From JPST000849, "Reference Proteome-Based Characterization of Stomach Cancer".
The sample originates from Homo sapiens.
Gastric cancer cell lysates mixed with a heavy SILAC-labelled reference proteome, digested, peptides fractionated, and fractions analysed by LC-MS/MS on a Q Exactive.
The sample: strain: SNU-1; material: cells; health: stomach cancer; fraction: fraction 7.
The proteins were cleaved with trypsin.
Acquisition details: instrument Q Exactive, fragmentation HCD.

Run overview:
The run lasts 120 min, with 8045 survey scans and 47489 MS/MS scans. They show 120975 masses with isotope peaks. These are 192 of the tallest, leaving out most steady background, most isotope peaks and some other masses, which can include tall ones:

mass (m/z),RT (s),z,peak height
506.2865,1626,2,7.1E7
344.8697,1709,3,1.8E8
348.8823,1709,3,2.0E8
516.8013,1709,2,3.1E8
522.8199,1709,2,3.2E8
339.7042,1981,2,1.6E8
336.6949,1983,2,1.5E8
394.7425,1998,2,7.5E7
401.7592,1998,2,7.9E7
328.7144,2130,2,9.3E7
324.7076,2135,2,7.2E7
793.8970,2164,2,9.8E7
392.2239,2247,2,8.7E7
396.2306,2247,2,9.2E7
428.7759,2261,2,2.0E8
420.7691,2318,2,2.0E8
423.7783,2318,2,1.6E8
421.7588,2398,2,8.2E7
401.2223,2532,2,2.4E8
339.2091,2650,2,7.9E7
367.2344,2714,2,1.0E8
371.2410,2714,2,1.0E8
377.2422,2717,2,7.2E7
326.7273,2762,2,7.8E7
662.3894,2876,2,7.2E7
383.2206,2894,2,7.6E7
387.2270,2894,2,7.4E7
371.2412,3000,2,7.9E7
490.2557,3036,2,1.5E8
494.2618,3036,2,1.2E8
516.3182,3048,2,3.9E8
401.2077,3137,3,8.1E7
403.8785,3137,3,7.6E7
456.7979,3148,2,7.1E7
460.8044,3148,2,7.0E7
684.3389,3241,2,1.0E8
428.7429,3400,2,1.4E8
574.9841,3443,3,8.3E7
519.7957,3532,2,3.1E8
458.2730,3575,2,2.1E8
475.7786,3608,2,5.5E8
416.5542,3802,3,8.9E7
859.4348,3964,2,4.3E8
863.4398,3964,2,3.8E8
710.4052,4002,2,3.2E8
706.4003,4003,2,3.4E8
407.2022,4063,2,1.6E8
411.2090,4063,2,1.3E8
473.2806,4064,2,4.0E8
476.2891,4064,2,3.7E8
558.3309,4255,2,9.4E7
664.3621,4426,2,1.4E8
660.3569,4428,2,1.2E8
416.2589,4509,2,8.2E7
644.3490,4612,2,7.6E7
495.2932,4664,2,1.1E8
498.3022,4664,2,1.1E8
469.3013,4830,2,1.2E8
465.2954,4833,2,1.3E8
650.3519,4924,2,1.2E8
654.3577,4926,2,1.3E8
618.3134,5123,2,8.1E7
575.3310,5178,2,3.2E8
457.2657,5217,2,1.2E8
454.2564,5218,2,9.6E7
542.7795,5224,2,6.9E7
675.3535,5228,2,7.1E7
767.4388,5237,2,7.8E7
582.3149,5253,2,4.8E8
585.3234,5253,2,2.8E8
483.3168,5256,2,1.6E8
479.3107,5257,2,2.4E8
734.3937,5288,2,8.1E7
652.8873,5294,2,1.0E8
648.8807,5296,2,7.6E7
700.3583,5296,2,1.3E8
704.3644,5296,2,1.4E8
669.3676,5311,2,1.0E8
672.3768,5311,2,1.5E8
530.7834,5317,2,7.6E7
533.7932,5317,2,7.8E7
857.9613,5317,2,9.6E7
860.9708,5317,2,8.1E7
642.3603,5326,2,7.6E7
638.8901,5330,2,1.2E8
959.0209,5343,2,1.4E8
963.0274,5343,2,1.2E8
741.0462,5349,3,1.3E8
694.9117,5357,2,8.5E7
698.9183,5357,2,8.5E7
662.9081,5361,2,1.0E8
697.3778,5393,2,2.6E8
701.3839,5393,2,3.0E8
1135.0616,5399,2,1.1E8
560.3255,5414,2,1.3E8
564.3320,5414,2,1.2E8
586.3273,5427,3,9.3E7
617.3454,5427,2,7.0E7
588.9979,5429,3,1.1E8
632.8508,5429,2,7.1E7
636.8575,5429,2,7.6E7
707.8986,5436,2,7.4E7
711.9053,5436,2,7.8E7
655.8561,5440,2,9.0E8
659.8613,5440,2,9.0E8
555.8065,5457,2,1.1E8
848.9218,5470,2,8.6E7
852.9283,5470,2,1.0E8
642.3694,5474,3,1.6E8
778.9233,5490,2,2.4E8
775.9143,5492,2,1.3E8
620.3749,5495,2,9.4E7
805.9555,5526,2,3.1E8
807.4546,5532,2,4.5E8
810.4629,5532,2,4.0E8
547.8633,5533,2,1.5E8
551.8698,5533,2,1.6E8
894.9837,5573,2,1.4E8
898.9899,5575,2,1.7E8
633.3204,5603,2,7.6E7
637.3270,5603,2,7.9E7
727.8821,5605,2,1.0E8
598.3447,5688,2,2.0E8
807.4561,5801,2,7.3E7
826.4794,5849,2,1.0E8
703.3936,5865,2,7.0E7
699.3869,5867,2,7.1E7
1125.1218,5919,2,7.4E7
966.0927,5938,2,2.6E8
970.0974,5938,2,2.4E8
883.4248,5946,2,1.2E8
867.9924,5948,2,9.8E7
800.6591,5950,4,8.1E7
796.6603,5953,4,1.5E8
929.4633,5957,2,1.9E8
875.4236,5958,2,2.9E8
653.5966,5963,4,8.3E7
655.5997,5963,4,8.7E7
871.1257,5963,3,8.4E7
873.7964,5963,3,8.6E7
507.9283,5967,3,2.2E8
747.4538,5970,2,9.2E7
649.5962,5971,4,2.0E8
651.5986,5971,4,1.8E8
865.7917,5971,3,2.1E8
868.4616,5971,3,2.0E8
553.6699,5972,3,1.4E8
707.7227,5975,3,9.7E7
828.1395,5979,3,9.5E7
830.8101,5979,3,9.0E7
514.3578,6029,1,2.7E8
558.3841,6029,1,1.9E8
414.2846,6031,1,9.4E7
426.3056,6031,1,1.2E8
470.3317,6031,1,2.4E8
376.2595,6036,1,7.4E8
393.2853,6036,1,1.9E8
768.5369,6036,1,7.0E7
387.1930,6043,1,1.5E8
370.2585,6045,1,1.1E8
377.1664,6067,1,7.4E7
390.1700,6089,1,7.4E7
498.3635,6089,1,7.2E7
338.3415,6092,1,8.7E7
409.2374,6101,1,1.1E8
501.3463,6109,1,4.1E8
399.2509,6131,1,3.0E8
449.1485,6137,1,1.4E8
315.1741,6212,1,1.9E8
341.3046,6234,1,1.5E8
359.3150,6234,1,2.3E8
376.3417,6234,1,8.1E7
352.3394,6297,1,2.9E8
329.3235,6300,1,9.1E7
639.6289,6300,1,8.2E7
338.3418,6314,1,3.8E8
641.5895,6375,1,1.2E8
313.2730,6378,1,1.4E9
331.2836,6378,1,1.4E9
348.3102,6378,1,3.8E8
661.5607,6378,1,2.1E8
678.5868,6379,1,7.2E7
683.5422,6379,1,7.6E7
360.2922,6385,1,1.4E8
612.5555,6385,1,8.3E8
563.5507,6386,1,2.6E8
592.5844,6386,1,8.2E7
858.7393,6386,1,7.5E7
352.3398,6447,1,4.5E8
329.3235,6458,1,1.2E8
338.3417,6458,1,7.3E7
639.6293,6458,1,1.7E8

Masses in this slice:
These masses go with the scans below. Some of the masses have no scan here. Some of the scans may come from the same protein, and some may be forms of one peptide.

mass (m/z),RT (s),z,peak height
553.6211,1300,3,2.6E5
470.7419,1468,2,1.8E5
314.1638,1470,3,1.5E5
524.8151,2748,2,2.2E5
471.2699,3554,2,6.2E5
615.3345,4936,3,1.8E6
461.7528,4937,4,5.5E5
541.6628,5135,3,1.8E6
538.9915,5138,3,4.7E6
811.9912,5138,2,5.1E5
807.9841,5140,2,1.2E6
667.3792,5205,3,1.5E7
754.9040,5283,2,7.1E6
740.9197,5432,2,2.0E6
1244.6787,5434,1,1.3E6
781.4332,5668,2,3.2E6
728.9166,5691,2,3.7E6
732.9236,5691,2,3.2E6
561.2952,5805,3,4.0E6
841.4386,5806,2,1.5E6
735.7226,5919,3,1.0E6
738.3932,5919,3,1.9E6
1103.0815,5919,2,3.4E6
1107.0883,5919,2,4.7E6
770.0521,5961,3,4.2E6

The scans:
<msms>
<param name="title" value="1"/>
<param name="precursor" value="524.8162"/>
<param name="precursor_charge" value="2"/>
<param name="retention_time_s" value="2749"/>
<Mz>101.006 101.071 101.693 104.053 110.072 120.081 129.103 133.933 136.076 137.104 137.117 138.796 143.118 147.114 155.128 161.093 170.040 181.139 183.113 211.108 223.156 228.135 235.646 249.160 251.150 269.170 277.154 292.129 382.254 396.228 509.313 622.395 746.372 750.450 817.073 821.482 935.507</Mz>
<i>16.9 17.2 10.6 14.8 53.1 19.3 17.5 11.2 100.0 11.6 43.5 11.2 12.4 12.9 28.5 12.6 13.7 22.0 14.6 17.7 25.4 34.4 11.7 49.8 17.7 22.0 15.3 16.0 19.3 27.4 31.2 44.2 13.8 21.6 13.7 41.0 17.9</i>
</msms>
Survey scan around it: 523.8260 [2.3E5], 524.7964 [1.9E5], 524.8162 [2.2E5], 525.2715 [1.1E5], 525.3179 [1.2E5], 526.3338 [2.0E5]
Interpretation: LNAQILSQR[+6.0201] (firm)
From: Nesprin-2 (SYNE2, Q8WXH0)
Peak labels:
y1	181.139
y3	396.228
y4	509.313
y5	622.395
y6	750.450
y7	821.482
b2	228.135
b2-17	211.108
Imm-Q	101.071

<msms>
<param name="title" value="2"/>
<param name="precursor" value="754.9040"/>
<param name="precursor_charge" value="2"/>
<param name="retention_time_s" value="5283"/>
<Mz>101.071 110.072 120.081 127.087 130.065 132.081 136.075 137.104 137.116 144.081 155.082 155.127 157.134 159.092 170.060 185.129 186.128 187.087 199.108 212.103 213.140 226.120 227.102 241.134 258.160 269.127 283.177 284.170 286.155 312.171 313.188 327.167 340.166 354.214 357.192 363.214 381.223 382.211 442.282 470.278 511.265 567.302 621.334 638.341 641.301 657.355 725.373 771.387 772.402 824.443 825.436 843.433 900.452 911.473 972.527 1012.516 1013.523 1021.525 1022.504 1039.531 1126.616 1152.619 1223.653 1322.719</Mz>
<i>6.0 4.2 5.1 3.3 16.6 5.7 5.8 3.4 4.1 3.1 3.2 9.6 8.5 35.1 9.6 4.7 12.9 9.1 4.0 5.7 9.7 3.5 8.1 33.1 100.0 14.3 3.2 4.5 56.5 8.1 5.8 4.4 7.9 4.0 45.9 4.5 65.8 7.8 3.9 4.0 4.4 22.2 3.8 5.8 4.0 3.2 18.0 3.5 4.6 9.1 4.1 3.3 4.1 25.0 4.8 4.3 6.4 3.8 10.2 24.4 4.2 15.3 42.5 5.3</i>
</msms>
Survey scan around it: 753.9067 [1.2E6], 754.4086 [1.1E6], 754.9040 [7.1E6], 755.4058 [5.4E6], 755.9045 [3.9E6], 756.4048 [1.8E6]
Interpretation: WVAIQSVSAWPEK[+8.0142] (firm)
From: Cytosolic non-specific dipeptidase (CNDP2, Q96KP4)
Peak labels:
y1	155.127
y2	284.170
y3	381.223
y4	567.302
y5	638.341
y6	725.373
y7	824.443
y8	911.473
y9	1039.531
y10	1152.619
y11	1223.653
y12	1322.719
b2	286.155
b3	357.192
b4	470.278
y1-18	137.116
y3-18	363.214
y9-18	1021.525
y9-17	1022.504
y9-18^2+	511.265
a2	258.160
a4	442.282
internal AI-28	157.134
internal AI	185.129
internal PE-28	199.108
internal PE	227.102
internal AIQ	313.188
Imm-Q	101.071
Imm-W	159.092

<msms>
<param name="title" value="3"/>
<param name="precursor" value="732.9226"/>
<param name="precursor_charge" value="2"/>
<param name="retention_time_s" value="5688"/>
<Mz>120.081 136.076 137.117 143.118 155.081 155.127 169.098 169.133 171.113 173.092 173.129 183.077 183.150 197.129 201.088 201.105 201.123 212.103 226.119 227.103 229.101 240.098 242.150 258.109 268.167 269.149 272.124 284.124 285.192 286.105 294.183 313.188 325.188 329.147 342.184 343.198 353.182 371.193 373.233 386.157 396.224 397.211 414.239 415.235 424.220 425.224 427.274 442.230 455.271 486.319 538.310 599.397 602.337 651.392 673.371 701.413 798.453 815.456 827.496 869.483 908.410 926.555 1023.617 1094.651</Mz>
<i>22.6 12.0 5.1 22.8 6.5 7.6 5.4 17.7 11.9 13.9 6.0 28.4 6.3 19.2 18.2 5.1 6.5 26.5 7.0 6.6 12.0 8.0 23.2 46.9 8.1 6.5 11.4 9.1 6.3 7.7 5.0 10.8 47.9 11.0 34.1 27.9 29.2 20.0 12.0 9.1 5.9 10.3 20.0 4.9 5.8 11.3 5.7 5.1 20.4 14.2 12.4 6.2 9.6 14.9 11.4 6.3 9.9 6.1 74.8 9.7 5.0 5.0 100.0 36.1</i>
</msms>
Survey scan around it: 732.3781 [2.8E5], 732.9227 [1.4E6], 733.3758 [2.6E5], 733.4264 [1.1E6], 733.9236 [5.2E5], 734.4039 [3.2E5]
Interpretation: EAGLAPVPMIIFAK[+8.0142] (firm)
From: Uroporphyrinogen decarboxylase (UROD, P06132)
Peak labels:
y1	155.127
y3	373.233
y4	486.319
y5	599.397
y7	827.496
y9	1023.617
y10	1094.651
b2	201.088
b3	258.109
b4	371.193
b5	442.230
y1-18	137.117
y8-17^2+	455.271
b2-18	183.077
b3-18	240.098
b4-18	353.182
b5-18	424.220
a2	173.092
a4	343.198
internal GL-28	143.118
internal AP	169.098
internal PV-28	169.133
internal GL	171.113
internal PV	197.129
internal PM-28	201.105
internal PM	229.101
internal AGL	242.150
internal APV	268.167
internal PVP	294.183
internal AGLA	313.188
internal PMI	342.184
internal PVPM	425.224
internal PVPMI	538.310
internal PMIIF	602.337
internal PVPMII	651.392
internal PMIIFA	673.371
Imm-F	120.081

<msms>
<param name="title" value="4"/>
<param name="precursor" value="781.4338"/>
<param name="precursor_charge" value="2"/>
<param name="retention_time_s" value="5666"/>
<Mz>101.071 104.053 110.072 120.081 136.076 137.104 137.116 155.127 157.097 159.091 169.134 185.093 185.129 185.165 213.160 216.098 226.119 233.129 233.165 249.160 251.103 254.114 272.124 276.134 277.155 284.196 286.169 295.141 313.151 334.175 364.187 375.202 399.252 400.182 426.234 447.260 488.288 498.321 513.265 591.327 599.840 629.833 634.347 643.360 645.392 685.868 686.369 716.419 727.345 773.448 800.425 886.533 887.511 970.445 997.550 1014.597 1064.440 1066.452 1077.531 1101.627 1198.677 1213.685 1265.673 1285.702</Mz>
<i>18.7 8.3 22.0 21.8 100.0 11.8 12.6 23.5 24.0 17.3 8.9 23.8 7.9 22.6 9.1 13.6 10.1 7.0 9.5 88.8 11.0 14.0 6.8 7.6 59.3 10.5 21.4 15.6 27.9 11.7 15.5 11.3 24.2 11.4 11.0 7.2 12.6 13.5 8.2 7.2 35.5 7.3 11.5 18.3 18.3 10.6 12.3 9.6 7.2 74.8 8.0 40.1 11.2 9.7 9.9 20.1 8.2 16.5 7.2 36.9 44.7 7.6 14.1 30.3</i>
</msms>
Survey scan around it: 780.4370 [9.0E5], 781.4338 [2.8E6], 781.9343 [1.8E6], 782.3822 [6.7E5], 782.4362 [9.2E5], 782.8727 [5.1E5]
Interpretation: LYSPSQIGAFVLMK[+8.0142] (firm)
From: Stress-70 protein, mitochondrial (HSPA9, P38646)
Peak labels:
y1	155.127
y2	286.169
y3	399.252
y4	498.321
y5	645.392
y7	773.448
y8	886.533
y9	1014.597
y10	1101.627
y11	1198.677
y11^2+	599.840
y12	1285.702
y12^2+	643.360
b2	277.155
b3	364.187
y1-18	137.116
y11-17^2+	591.327
y12-18^2+	634.347
a2	249.160
internal SP-28	157.097
internal SP	185.093
internal VL-28	185.165
internal VL	213.160
internal SQ	216.098
internal YS	251.103
internal SPS-18	254.114
internal SPS	272.124
internal GAF	276.134
internal PSQ-18	295.141
internal PSQ	313.151
internal GAFV	375.202
internal SPSQ	400.182
internal PSQI	426.234
Imm-Q	101.071
Imm-M	104.053
Imm-F	120.081
Imm-Y	136.076

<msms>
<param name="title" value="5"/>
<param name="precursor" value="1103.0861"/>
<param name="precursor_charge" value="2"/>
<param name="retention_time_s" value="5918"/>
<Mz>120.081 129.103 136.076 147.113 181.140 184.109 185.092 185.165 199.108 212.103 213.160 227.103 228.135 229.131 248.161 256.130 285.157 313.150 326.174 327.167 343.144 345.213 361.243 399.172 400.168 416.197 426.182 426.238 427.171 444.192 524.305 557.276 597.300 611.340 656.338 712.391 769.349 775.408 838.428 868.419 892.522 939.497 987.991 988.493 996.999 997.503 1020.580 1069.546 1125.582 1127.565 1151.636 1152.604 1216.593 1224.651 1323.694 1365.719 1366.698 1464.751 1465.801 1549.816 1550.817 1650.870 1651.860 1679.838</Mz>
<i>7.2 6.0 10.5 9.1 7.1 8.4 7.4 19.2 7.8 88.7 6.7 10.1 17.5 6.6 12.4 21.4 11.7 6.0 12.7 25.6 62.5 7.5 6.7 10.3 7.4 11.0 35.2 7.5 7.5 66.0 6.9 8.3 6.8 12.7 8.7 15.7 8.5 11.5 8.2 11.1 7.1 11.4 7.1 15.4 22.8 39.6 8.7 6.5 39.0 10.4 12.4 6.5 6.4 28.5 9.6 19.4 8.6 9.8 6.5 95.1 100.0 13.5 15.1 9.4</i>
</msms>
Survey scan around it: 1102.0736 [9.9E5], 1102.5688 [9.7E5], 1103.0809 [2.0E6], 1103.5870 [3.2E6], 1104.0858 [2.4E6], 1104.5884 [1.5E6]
Interpretation: LVPNMTPEVVGEQVTSYLTK (good)
From: Cytosolic non-specific dipeptidase (CNDP2, Q96KP4)
Peak labels:
y1	147.113
y2	248.161
y3	361.243
y4	524.305
y5	611.340
y6	712.391
y8	939.497
y10	1125.582
y11	1224.651
y12	1323.694
y14	1549.816
y14^2+	775.408
y15	1650.870
y18^2+	996.999
b2	213.160
b6	656.338
y1-18	129.103
y18-18^2+	987.991
y18-17^2+	988.493
a2	185.165
internal PEV	326.174
internal PNM	343.144
internal PNMT	444.192
Imm-Y	136.076
y18^2+ isotope	997.503
y14 isotope	1550.817
y15 isotope	1651.860

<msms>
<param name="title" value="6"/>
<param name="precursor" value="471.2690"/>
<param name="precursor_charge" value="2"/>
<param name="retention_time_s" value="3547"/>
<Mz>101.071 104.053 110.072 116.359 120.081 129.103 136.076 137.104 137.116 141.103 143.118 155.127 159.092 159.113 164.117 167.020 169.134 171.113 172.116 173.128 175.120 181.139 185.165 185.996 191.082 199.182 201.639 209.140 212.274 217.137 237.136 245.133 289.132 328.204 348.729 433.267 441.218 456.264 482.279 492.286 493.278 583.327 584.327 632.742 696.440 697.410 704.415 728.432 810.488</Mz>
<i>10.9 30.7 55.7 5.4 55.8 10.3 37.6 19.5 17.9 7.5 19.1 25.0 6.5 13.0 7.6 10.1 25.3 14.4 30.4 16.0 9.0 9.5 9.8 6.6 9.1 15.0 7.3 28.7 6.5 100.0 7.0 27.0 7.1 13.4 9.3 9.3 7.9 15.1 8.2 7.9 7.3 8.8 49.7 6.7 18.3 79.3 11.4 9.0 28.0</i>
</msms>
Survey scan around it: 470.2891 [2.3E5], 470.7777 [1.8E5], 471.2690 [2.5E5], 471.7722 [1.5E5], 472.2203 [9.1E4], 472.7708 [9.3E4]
Interpretation: MLIQQFR[+6.0201] (firm)
From: E3 ubiquitin-protein transferase MAEA (MAEA, Q7L5Y9)
Peak labels:
y1	181.139
y2	328.204
y3	456.264
y4	584.327
y5	697.410
y6	810.488
b2	245.133
a2	217.137
Imm-Q	101.071
Imm-M	104.053
Imm-F	120.081

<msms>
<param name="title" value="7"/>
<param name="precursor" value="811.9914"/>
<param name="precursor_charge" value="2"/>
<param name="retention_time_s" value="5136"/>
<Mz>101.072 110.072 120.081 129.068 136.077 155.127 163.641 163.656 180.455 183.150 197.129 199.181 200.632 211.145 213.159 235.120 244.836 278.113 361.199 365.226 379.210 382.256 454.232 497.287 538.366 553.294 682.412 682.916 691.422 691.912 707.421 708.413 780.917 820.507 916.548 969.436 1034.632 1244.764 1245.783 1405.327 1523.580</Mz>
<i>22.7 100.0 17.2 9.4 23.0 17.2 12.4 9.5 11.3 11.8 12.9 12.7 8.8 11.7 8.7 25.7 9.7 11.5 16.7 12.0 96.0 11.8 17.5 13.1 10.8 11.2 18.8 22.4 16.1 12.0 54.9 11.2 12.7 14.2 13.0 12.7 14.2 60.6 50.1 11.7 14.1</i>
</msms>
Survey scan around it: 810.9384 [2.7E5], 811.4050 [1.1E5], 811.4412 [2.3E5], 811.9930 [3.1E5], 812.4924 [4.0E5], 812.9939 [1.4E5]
Interpretation: LQHPLTILPIDQVK[+8.0142] (firm)
From: Protein sprouty homolog 4 (SPRY4, Q9C004)
Peak labels:
y1	155.127
y3	382.256
y4	497.287
y6	707.421
y7	820.507
y9	1034.632
y11	1244.764
y12^2+	691.422
b3	379.210
y3-17	365.226
y12-18^2+	682.412
y12-17^2+	682.916
b3-18	361.199
internal PL-28	183.150
internal PL	211.145
internal HP	235.120
internal PIDQ	454.232
Imm-Q	101.072
Imm-H	110.072

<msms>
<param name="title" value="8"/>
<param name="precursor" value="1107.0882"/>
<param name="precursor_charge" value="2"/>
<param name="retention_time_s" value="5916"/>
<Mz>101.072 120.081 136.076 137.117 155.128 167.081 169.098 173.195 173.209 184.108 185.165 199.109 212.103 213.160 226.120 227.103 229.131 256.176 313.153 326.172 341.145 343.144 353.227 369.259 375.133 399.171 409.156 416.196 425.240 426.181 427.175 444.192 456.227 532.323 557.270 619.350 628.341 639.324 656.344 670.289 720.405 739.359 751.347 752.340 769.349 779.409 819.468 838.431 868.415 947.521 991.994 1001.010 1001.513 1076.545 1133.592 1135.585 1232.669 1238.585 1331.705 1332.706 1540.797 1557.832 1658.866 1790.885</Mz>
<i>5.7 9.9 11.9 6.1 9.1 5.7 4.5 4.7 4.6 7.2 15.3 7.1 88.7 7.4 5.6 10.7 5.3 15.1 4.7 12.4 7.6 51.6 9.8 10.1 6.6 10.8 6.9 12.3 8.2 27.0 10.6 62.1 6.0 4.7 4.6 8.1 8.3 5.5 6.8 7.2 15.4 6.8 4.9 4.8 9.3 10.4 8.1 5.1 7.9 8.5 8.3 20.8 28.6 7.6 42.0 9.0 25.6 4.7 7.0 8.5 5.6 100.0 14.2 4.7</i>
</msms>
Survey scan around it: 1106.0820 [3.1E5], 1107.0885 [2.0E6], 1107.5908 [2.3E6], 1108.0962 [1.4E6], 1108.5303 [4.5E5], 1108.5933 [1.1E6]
Compared with scan 5, this peptide measures about 8.00 Da heavier. Recurring here: scan 5's b2 and b6. Shifted by that mass: that scan's y5 to 619.350, y6 to 720.405, y8 to 947.521, y10 to 1133.592, y11 to 1232.669.
Interpretation: LVPNMTPEVVGEQVTSYLTK[+8.0142] (firm)
From: Cytosolic non-specific dipeptidase (CNDP2, Q96KP4)
Peak labels:
y1	155.128
y2	256.176
y3	369.259
y4	532.323
y5	619.350
y6	720.405
y7	819.468
y8	947.521
y10	1133.592
y11	1232.669
y12	1331.705
y14	1557.832
y14^2+	779.409
y15	1658.866
y18^2+	1001.010
b2	213.160
b6	656.344
y1-18	137.117
y14-17	1540.797
y18-18^2+	991.994
b6-17	639.324
a2	185.165
internal PN-28	184.108
internal TP	199.109
internal PN	212.103
internal PE	227.103
internal PEV	326.172
internal PNM	343.144
internal PEVV	425.240
internal PNMT	444.192
internal PNMTPE	670.289
Imm-Q	101.072
Imm-Y	136.076
y18^2+ isotope	1001.513
y12 isotope	1332.706

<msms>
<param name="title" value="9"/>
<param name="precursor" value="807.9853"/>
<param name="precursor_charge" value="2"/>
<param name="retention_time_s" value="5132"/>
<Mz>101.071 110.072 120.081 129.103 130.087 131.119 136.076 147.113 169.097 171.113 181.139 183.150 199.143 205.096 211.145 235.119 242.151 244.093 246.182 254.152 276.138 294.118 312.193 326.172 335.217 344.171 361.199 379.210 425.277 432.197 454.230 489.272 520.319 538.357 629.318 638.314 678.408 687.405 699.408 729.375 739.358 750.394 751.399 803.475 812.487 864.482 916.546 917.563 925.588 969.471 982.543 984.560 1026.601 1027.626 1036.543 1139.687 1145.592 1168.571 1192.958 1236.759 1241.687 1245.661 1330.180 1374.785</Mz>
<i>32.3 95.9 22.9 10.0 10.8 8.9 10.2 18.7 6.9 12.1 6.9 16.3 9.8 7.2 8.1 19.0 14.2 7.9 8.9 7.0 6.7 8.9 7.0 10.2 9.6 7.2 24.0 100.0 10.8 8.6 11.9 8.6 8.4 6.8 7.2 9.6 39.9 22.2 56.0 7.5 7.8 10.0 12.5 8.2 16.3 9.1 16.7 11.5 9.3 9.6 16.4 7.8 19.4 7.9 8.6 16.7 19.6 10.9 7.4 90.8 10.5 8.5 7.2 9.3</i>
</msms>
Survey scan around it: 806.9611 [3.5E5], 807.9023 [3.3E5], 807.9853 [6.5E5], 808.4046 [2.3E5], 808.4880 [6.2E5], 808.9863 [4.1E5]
Compared with scan 7, the neutral mass is about 8.01 Da lighter. The peaks in common include that scan's b3. Moved by the same mass: that scan's y1 to 147.113, y4 to 489.272, y6 to 699.408, y7 to 812.487, y9 to 1026.601.
Interpretation: LQHPLTILPIDQVK (firm)
From: Protein sprouty homolog 4 (SPRY4, Q9C004)
Peak labels:
y1	147.113
y2	246.182
y4	489.272
y6	699.408
y7	812.487
y8	925.588
y9	1026.601
y10	1139.687
y11	1236.759
y12^2+	687.405
b2	242.151
b3	379.210
b7	803.475
b8	916.546
y1-18	129.103
y1-17	130.087
y12-18^2+	678.408
b3-18	361.199
internal PL-28	183.150
internal PL	211.145
internal HP	235.119
internal DQ	244.093
internal PLT	312.193
internal PID	326.172
internal PLTI	425.277
internal PIDQ	454.230
internal PLTIL	538.357
Imm-Q	101.071
Imm-H	110.072

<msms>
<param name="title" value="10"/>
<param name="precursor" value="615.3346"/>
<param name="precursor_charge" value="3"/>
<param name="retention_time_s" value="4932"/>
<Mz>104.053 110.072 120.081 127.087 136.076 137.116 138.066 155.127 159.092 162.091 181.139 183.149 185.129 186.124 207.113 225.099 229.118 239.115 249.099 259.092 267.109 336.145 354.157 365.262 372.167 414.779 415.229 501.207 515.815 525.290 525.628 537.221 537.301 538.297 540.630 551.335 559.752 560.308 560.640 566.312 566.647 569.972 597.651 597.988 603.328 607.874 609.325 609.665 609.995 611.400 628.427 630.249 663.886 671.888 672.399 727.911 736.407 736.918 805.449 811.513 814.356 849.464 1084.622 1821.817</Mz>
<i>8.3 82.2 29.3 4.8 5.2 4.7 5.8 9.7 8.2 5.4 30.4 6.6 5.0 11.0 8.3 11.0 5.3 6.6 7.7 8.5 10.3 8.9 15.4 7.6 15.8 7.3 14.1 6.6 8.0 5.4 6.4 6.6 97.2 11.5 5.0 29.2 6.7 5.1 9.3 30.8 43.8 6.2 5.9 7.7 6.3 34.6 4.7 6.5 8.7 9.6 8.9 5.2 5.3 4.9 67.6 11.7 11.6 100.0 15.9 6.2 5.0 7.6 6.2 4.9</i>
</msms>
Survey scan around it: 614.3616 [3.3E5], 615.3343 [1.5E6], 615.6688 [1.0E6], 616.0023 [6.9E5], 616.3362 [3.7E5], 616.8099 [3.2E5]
Interpretation: FSHEEIAMATVTALR[+6.0201]R[+6.0201] (firm)
From: Fructose-bisphosphate aldolase A (ALDOA, P04075)
Peak labels:
y1	181.139
y5	628.427
y7^2+	414.779
y9^2+	515.815
y10^2+	551.335
y11^2+	607.874
y12^2+	672.399
y13^2+	736.918
y14^2+	805.449
y14^3+	537.301
y15^3+	566.312
b3	372.167
b4	501.207
b5	630.249
y5-17	611.400
y7-17	811.513
y10-17	1084.622
y12-17^2+	663.886
y13-18^2+	727.911
b3-18	354.157
a2	207.113
precursor-18^3+	609.325
precursor-17^3+	609.665
internal IA	185.129
internal SH	225.099
internal HE-28	239.115
internal HE-18	249.099
internal EE	259.092
internal HE	267.109
Imm-M	104.053
Imm-H	110.072
Imm-F	120.081
y15^3+ isotope	566.647
precursor-17^3+ isotope	609.995

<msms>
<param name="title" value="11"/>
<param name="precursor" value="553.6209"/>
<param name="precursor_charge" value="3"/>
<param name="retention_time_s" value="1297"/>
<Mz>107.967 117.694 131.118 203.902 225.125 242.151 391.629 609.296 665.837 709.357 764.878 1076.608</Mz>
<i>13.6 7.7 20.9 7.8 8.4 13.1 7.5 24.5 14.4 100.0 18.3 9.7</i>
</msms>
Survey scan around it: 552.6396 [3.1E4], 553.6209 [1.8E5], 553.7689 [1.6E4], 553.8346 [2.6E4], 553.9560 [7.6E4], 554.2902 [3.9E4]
Interpretation: LQSIGTENTEENR[+6.0201]R[+6.0201] (tentative)
From: Fructose-bisphosphate aldolase A (ALDOA, P04075), if the peptide is right
Peak labels:
y10^2+	609.296
y11^2+	665.837
y12^2+	709.357
b2	242.151
y13-17^2+	764.878
b2-17	225.125

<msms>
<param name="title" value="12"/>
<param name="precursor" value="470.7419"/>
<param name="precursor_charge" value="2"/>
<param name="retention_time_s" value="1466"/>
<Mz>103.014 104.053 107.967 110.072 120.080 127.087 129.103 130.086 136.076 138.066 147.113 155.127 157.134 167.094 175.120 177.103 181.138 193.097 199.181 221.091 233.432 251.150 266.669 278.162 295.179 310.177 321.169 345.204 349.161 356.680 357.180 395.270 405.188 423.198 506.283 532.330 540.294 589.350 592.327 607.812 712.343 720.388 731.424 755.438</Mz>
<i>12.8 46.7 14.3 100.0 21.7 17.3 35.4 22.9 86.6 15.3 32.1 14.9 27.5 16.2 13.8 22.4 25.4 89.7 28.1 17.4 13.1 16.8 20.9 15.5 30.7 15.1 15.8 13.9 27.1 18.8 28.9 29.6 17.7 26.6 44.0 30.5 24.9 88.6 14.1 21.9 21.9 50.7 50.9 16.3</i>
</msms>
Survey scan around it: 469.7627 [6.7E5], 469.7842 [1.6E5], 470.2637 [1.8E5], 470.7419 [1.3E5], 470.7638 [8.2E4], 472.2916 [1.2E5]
Interpretation: GYMGHLTR[+6.0201] (firm)
From: Serine/threonine-protein phosphatase 6 regulatory subunit 3 (PPP6R3, Q5H9R7) (or a close relative)
Peak labels:
y1	181.138
y3	395.270
y4	532.330
y4^2+	266.669
y5	589.350
y5^2+	295.179
y6	720.388
b2	221.091
a2	193.097
internal HL	251.150
Imm-M	104.053
Imm-H	110.072
Imm-Y	136.076

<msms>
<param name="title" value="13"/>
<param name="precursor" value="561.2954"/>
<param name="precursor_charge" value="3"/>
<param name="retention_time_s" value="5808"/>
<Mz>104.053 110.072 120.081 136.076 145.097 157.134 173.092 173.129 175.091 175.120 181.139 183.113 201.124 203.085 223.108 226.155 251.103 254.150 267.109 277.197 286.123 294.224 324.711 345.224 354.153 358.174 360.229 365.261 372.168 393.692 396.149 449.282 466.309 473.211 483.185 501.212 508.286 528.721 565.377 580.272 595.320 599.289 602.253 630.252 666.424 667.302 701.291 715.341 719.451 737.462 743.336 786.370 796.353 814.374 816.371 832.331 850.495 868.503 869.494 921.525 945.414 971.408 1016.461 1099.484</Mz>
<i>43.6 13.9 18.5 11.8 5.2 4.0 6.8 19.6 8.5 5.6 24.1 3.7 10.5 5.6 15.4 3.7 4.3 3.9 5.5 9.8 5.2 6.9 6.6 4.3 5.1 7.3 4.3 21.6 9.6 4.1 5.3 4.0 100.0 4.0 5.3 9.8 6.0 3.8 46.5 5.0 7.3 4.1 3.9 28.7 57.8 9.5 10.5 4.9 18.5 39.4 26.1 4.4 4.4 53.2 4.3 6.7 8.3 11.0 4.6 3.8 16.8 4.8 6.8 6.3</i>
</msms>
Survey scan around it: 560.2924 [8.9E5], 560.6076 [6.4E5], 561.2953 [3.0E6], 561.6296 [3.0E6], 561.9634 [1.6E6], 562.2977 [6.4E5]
Against scan 10, the neutral mass is about 162.12 Da lighter. The peaks in common include scan 10's b3, b4, b5 and y1. Shifted by that mass: scan 10's y5 to 466.309 (y4 here).
Interpretation: FSHEEIAMATVTALR[+6.0201] (firm)
From: Fructose-bisphosphate aldolase A (ALDOA, P04075)
Peak labels:
y1	181.139
y2	294.224
y3	365.261
y4	466.309
y5	565.377
y6	666.424
y7	737.462
y8	868.503
b3	372.168
b4	501.212
b5	630.252
b6	743.336
b7	814.374
b8	945.414
b8^2+	473.211
b9	1016.461
y2-17	277.197
y4-17	449.282
y6-18^2+	324.711
y7-18	719.451
y7-18^2+	360.229
y8-18	850.495
y9-18	921.525
b3-18	354.153
b10-18	1099.484
a5	602.253
a6	715.341
internal AT-28	145.097
internal AT	173.092
internal TV-28	173.129
internal AM-28	175.091
internal TV-18	183.113
internal TV	201.124
internal AM	203.085
internal HE	267.109
internal HEE	396.149
internal SHEE	483.185
Imm-M	104.053
Imm-H	110.072
Imm-F	120.081

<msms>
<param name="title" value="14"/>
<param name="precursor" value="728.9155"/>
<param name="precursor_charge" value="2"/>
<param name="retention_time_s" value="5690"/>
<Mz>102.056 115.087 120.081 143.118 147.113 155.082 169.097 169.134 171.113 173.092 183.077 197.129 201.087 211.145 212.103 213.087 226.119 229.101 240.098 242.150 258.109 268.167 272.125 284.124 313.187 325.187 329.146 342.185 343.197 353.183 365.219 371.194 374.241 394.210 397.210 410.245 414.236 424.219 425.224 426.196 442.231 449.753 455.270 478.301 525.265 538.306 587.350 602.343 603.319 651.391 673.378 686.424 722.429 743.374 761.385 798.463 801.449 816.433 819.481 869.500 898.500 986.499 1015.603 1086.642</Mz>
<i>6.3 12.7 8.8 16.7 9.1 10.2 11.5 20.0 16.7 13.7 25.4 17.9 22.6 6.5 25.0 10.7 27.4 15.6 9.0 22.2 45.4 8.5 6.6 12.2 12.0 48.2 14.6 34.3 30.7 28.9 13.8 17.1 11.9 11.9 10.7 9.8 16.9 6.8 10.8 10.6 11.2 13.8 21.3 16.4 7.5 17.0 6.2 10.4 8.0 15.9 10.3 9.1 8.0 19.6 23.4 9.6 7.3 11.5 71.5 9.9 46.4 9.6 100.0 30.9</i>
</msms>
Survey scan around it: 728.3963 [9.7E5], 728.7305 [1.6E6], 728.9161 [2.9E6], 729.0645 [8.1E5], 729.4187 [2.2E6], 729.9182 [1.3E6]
Against scan 3, the neutral mass is about 8.01 Da lighter. The peaks in common include scan 3's b2, b3, b4 and b5. Moved by the same mass: that scan's y1 to 147.113, y3 to 365.219, y4 to 478.301, y7 to 819.481, y9 to 1015.603.
Interpretation: EAGLAPVPMIIFAK (firm)
From: Uroporphyrinogen decarboxylase (UROD, P06132)
Peak labels:
y1	147.113
y3	365.219
y4	478.301
y6	722.429
y7	819.481
y7^2+	410.245
y9	1015.603
y10	1086.642
b2	201.087
b3	258.109
b4	371.194
b5	442.231
b2-18	183.077
b3-18	240.098
b4-18	353.183
b5-18	424.219
a1	102.056
a2	173.092
a4	343.197
a5	414.236
internal AGL	242.150
internal APV	268.167
internal AGLA	313.187
internal PMI	342.185
internal PVPM	425.224
internal PMII	455.270
internal PVPMI	538.306
internal PMIIF	602.343
internal PVPMII	651.391
internal PMIIFA	673.378
Imm-F	120.081
Probably mixed in: TPSFGISAPQVSIPDVNVNLK (3+, m/z 728.40): y3 374.241, y5 587.350, b6 603.319, y6 686.424, b8 761.385, y7 801.449, y8 898.500, b10 986.499

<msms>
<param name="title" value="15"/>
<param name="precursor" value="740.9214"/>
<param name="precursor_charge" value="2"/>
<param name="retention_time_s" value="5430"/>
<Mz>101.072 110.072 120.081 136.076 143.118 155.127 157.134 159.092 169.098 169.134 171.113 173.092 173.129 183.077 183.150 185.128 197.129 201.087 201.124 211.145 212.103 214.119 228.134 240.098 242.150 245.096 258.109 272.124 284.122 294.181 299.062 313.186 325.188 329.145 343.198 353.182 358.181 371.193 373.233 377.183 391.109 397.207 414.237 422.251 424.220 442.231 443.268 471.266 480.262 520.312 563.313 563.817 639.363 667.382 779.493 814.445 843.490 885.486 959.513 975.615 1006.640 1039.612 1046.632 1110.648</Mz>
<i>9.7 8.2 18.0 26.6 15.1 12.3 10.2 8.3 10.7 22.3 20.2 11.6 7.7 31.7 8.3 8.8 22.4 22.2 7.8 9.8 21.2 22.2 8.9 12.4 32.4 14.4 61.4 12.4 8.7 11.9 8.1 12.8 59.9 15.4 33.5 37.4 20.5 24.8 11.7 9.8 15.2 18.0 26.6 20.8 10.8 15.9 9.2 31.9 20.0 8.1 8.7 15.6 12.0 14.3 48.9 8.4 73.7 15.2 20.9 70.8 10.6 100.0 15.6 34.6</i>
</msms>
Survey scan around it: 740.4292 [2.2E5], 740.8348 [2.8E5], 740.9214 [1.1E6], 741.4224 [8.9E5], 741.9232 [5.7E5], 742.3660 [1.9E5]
Compared with scan 3, this peptide measures about 16.00 Da heavier. The peaks in common include scan 3's b2, b3, b4, b5, y1 and y3. Shifted by that mass: that scan's y7 to 843.490, y9 to 1039.612, y10 to 1110.648.
Interpretation: EAGLAPVPM[+15.9949]IIFAK[+8.0142] (firm)
From: Uroporphyrinogen decarboxylase (UROD, P06132)
Peak labels:
y1	155.127
y3	373.233
y7	843.490
y7^2+	422.251
y9	1039.612
y9^2+	520.312
y10	1110.648
b2	201.087
b3	258.109
b4	371.193
b5	442.231
y7-64	779.493
y9-64	975.615
b2-18	183.077
b3-18	240.098
b4-18	353.182
b5-18	424.220
a2	173.092
a4	343.198
a5	414.237
internal AGL	242.150
internal PVP	294.181
internal AGLA	313.186
internal PM[+15.9949]I	358.181
internal PM[+15.9949]II	471.266
internal PVPM[+15.9949]II	667.382
Imm-F	120.081

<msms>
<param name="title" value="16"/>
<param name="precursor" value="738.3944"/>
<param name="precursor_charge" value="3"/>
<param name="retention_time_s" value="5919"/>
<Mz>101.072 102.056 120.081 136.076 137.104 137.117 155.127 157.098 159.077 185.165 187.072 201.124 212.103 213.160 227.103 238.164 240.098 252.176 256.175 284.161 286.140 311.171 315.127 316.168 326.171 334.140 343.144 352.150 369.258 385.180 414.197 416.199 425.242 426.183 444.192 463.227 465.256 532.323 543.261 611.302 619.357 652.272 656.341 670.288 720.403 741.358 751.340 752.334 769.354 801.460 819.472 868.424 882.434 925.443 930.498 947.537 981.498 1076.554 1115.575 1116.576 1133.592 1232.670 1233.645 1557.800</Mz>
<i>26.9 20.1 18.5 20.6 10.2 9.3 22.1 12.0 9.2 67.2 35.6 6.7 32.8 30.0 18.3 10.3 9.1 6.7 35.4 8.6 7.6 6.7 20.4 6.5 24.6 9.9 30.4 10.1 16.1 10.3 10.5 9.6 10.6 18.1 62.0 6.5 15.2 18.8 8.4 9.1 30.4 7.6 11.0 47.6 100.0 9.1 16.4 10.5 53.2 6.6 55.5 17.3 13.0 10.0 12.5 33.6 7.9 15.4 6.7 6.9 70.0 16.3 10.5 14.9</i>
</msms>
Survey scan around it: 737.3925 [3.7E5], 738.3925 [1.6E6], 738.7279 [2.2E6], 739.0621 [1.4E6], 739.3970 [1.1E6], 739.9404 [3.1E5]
Same neutral mass as scan 8, in a different charge state and at about the same time. Recurring here: scan 8's y4, y5, y6, y7, y8, y10, y11 and y14.
Interpretation: LVPNMTPEVVGEQVTSYLTK[+8.0142] (firm)
From: Cytosolic non-specific dipeptidase (CNDP2, Q96KP4)
Peak labels:
y1	155.127
y2	256.175
y3	369.258
y4	532.323
y5	619.357
y6	720.403
y7	819.472
y8	947.537
y9	1076.554
y10	1133.592
y11	1232.670
y14	1557.800
b2	213.160
b6	656.341
b8	882.434
b9	981.498
y1-18	137.117
y2-18	238.164
y7-18	801.460
y8-17	930.498
y8-18^2+	465.256
y10-18	1115.575
y10-17	1116.576
a2	185.165
internal VG	157.098
internal GE-28	159.077
internal GE	187.072
internal VT	201.124
internal PN	212.103
internal PE	227.103
internal VGE	286.140
internal VPN	311.171
internal PEV	326.171
internal TSY-18	334.140
internal PNM	343.144
internal TSY	352.150
internal VGEQ	414.197
internal PEVV	425.242
internal PNMT	444.192
internal PEVVGE	611.302
internal PNMTPE	670.288
Imm-Q	101.072
Imm-E	102.056
Imm-Y	136.076

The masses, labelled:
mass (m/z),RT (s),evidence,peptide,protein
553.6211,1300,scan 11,LQSIGTENTEENR[+6.0201]R[+6.0201] (uncertain),"ALDOA, if the peptide is right"
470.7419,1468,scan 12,GYMGHLTR[+6.0201],PPP6R3 (or a close relative)
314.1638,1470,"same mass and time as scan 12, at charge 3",GYMGHLTR[+6.0201],PPP6R3 (or a close relative)
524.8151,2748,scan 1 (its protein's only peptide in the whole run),LNAQILSQR[+6.0201],SYNE2 (rests on one peptide)
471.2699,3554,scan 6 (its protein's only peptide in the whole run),MLIQQFR[+6.0201],MAEA (rests on one peptide)
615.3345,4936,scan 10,FSHEEIAMATVTALR[+6.0201]R[+6.0201],ALDOA
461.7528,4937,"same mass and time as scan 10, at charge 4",FSHEEIAMATVTALR[+6.0201]R[+6.0201],ALDOA
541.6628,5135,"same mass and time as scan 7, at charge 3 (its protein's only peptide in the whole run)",LQHPLTILPIDQVK[+8.0142],SPRY4 (rests on one peptide)
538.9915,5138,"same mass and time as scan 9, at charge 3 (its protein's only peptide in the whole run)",LQHPLTILPIDQVK,SPRY4 (rests on one peptide)
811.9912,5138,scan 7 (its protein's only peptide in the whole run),LQHPLTILPIDQVK[+8.0142],SPRY4 (rests on one peptide)
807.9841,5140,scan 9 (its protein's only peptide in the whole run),LQHPLTILPIDQVK,SPRY4 (rests on one peptide)
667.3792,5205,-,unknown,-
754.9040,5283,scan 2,WVAIQSVSAWPEK[+8.0142],CNDP2
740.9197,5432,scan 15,EAGLAPVPM[+15.9949]IIFAK[+8.0142],UROD
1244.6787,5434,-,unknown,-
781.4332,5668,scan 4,LYSPSQIGAFVLMK[+8.0142],HSPA9
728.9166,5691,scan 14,EAGLAPVPMIIFAK,UROD
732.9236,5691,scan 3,EAGLAPVPMIIFAK[+8.0142],UROD
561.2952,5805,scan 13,FSHEEIAMATVTALR[+6.0201],ALDOA
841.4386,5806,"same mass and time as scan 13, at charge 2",FSHEEIAMATVTALR[+6.0201],ALDOA
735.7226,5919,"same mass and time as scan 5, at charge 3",LVPNMTPEVVGEQVTSYLTK,CNDP2
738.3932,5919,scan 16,LVPNMTPEVVGEQVTSYLTK[+8.0142],CNDP2
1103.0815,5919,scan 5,LVPNMTPEVVGEQVTSYLTK,CNDP2
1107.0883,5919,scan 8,LVPNMTPEVVGEQVTSYLTK[+8.0142],CNDP2
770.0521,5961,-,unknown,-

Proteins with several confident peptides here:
- Scans 2, 5, 8 and 16: 2 peptides of Cytosolic non-specific dipeptidase (CNDP2, Q96KP4). These scans cover residues 25-37 and 344-363 of its 475 residues.
- Scans 10 and 13: 2 peptides of Fructose-bisphosphate aldolase A (ALDOA, P04075). These scans cover residues 244-259 of its 364 residues. Scan 11 may belong here too.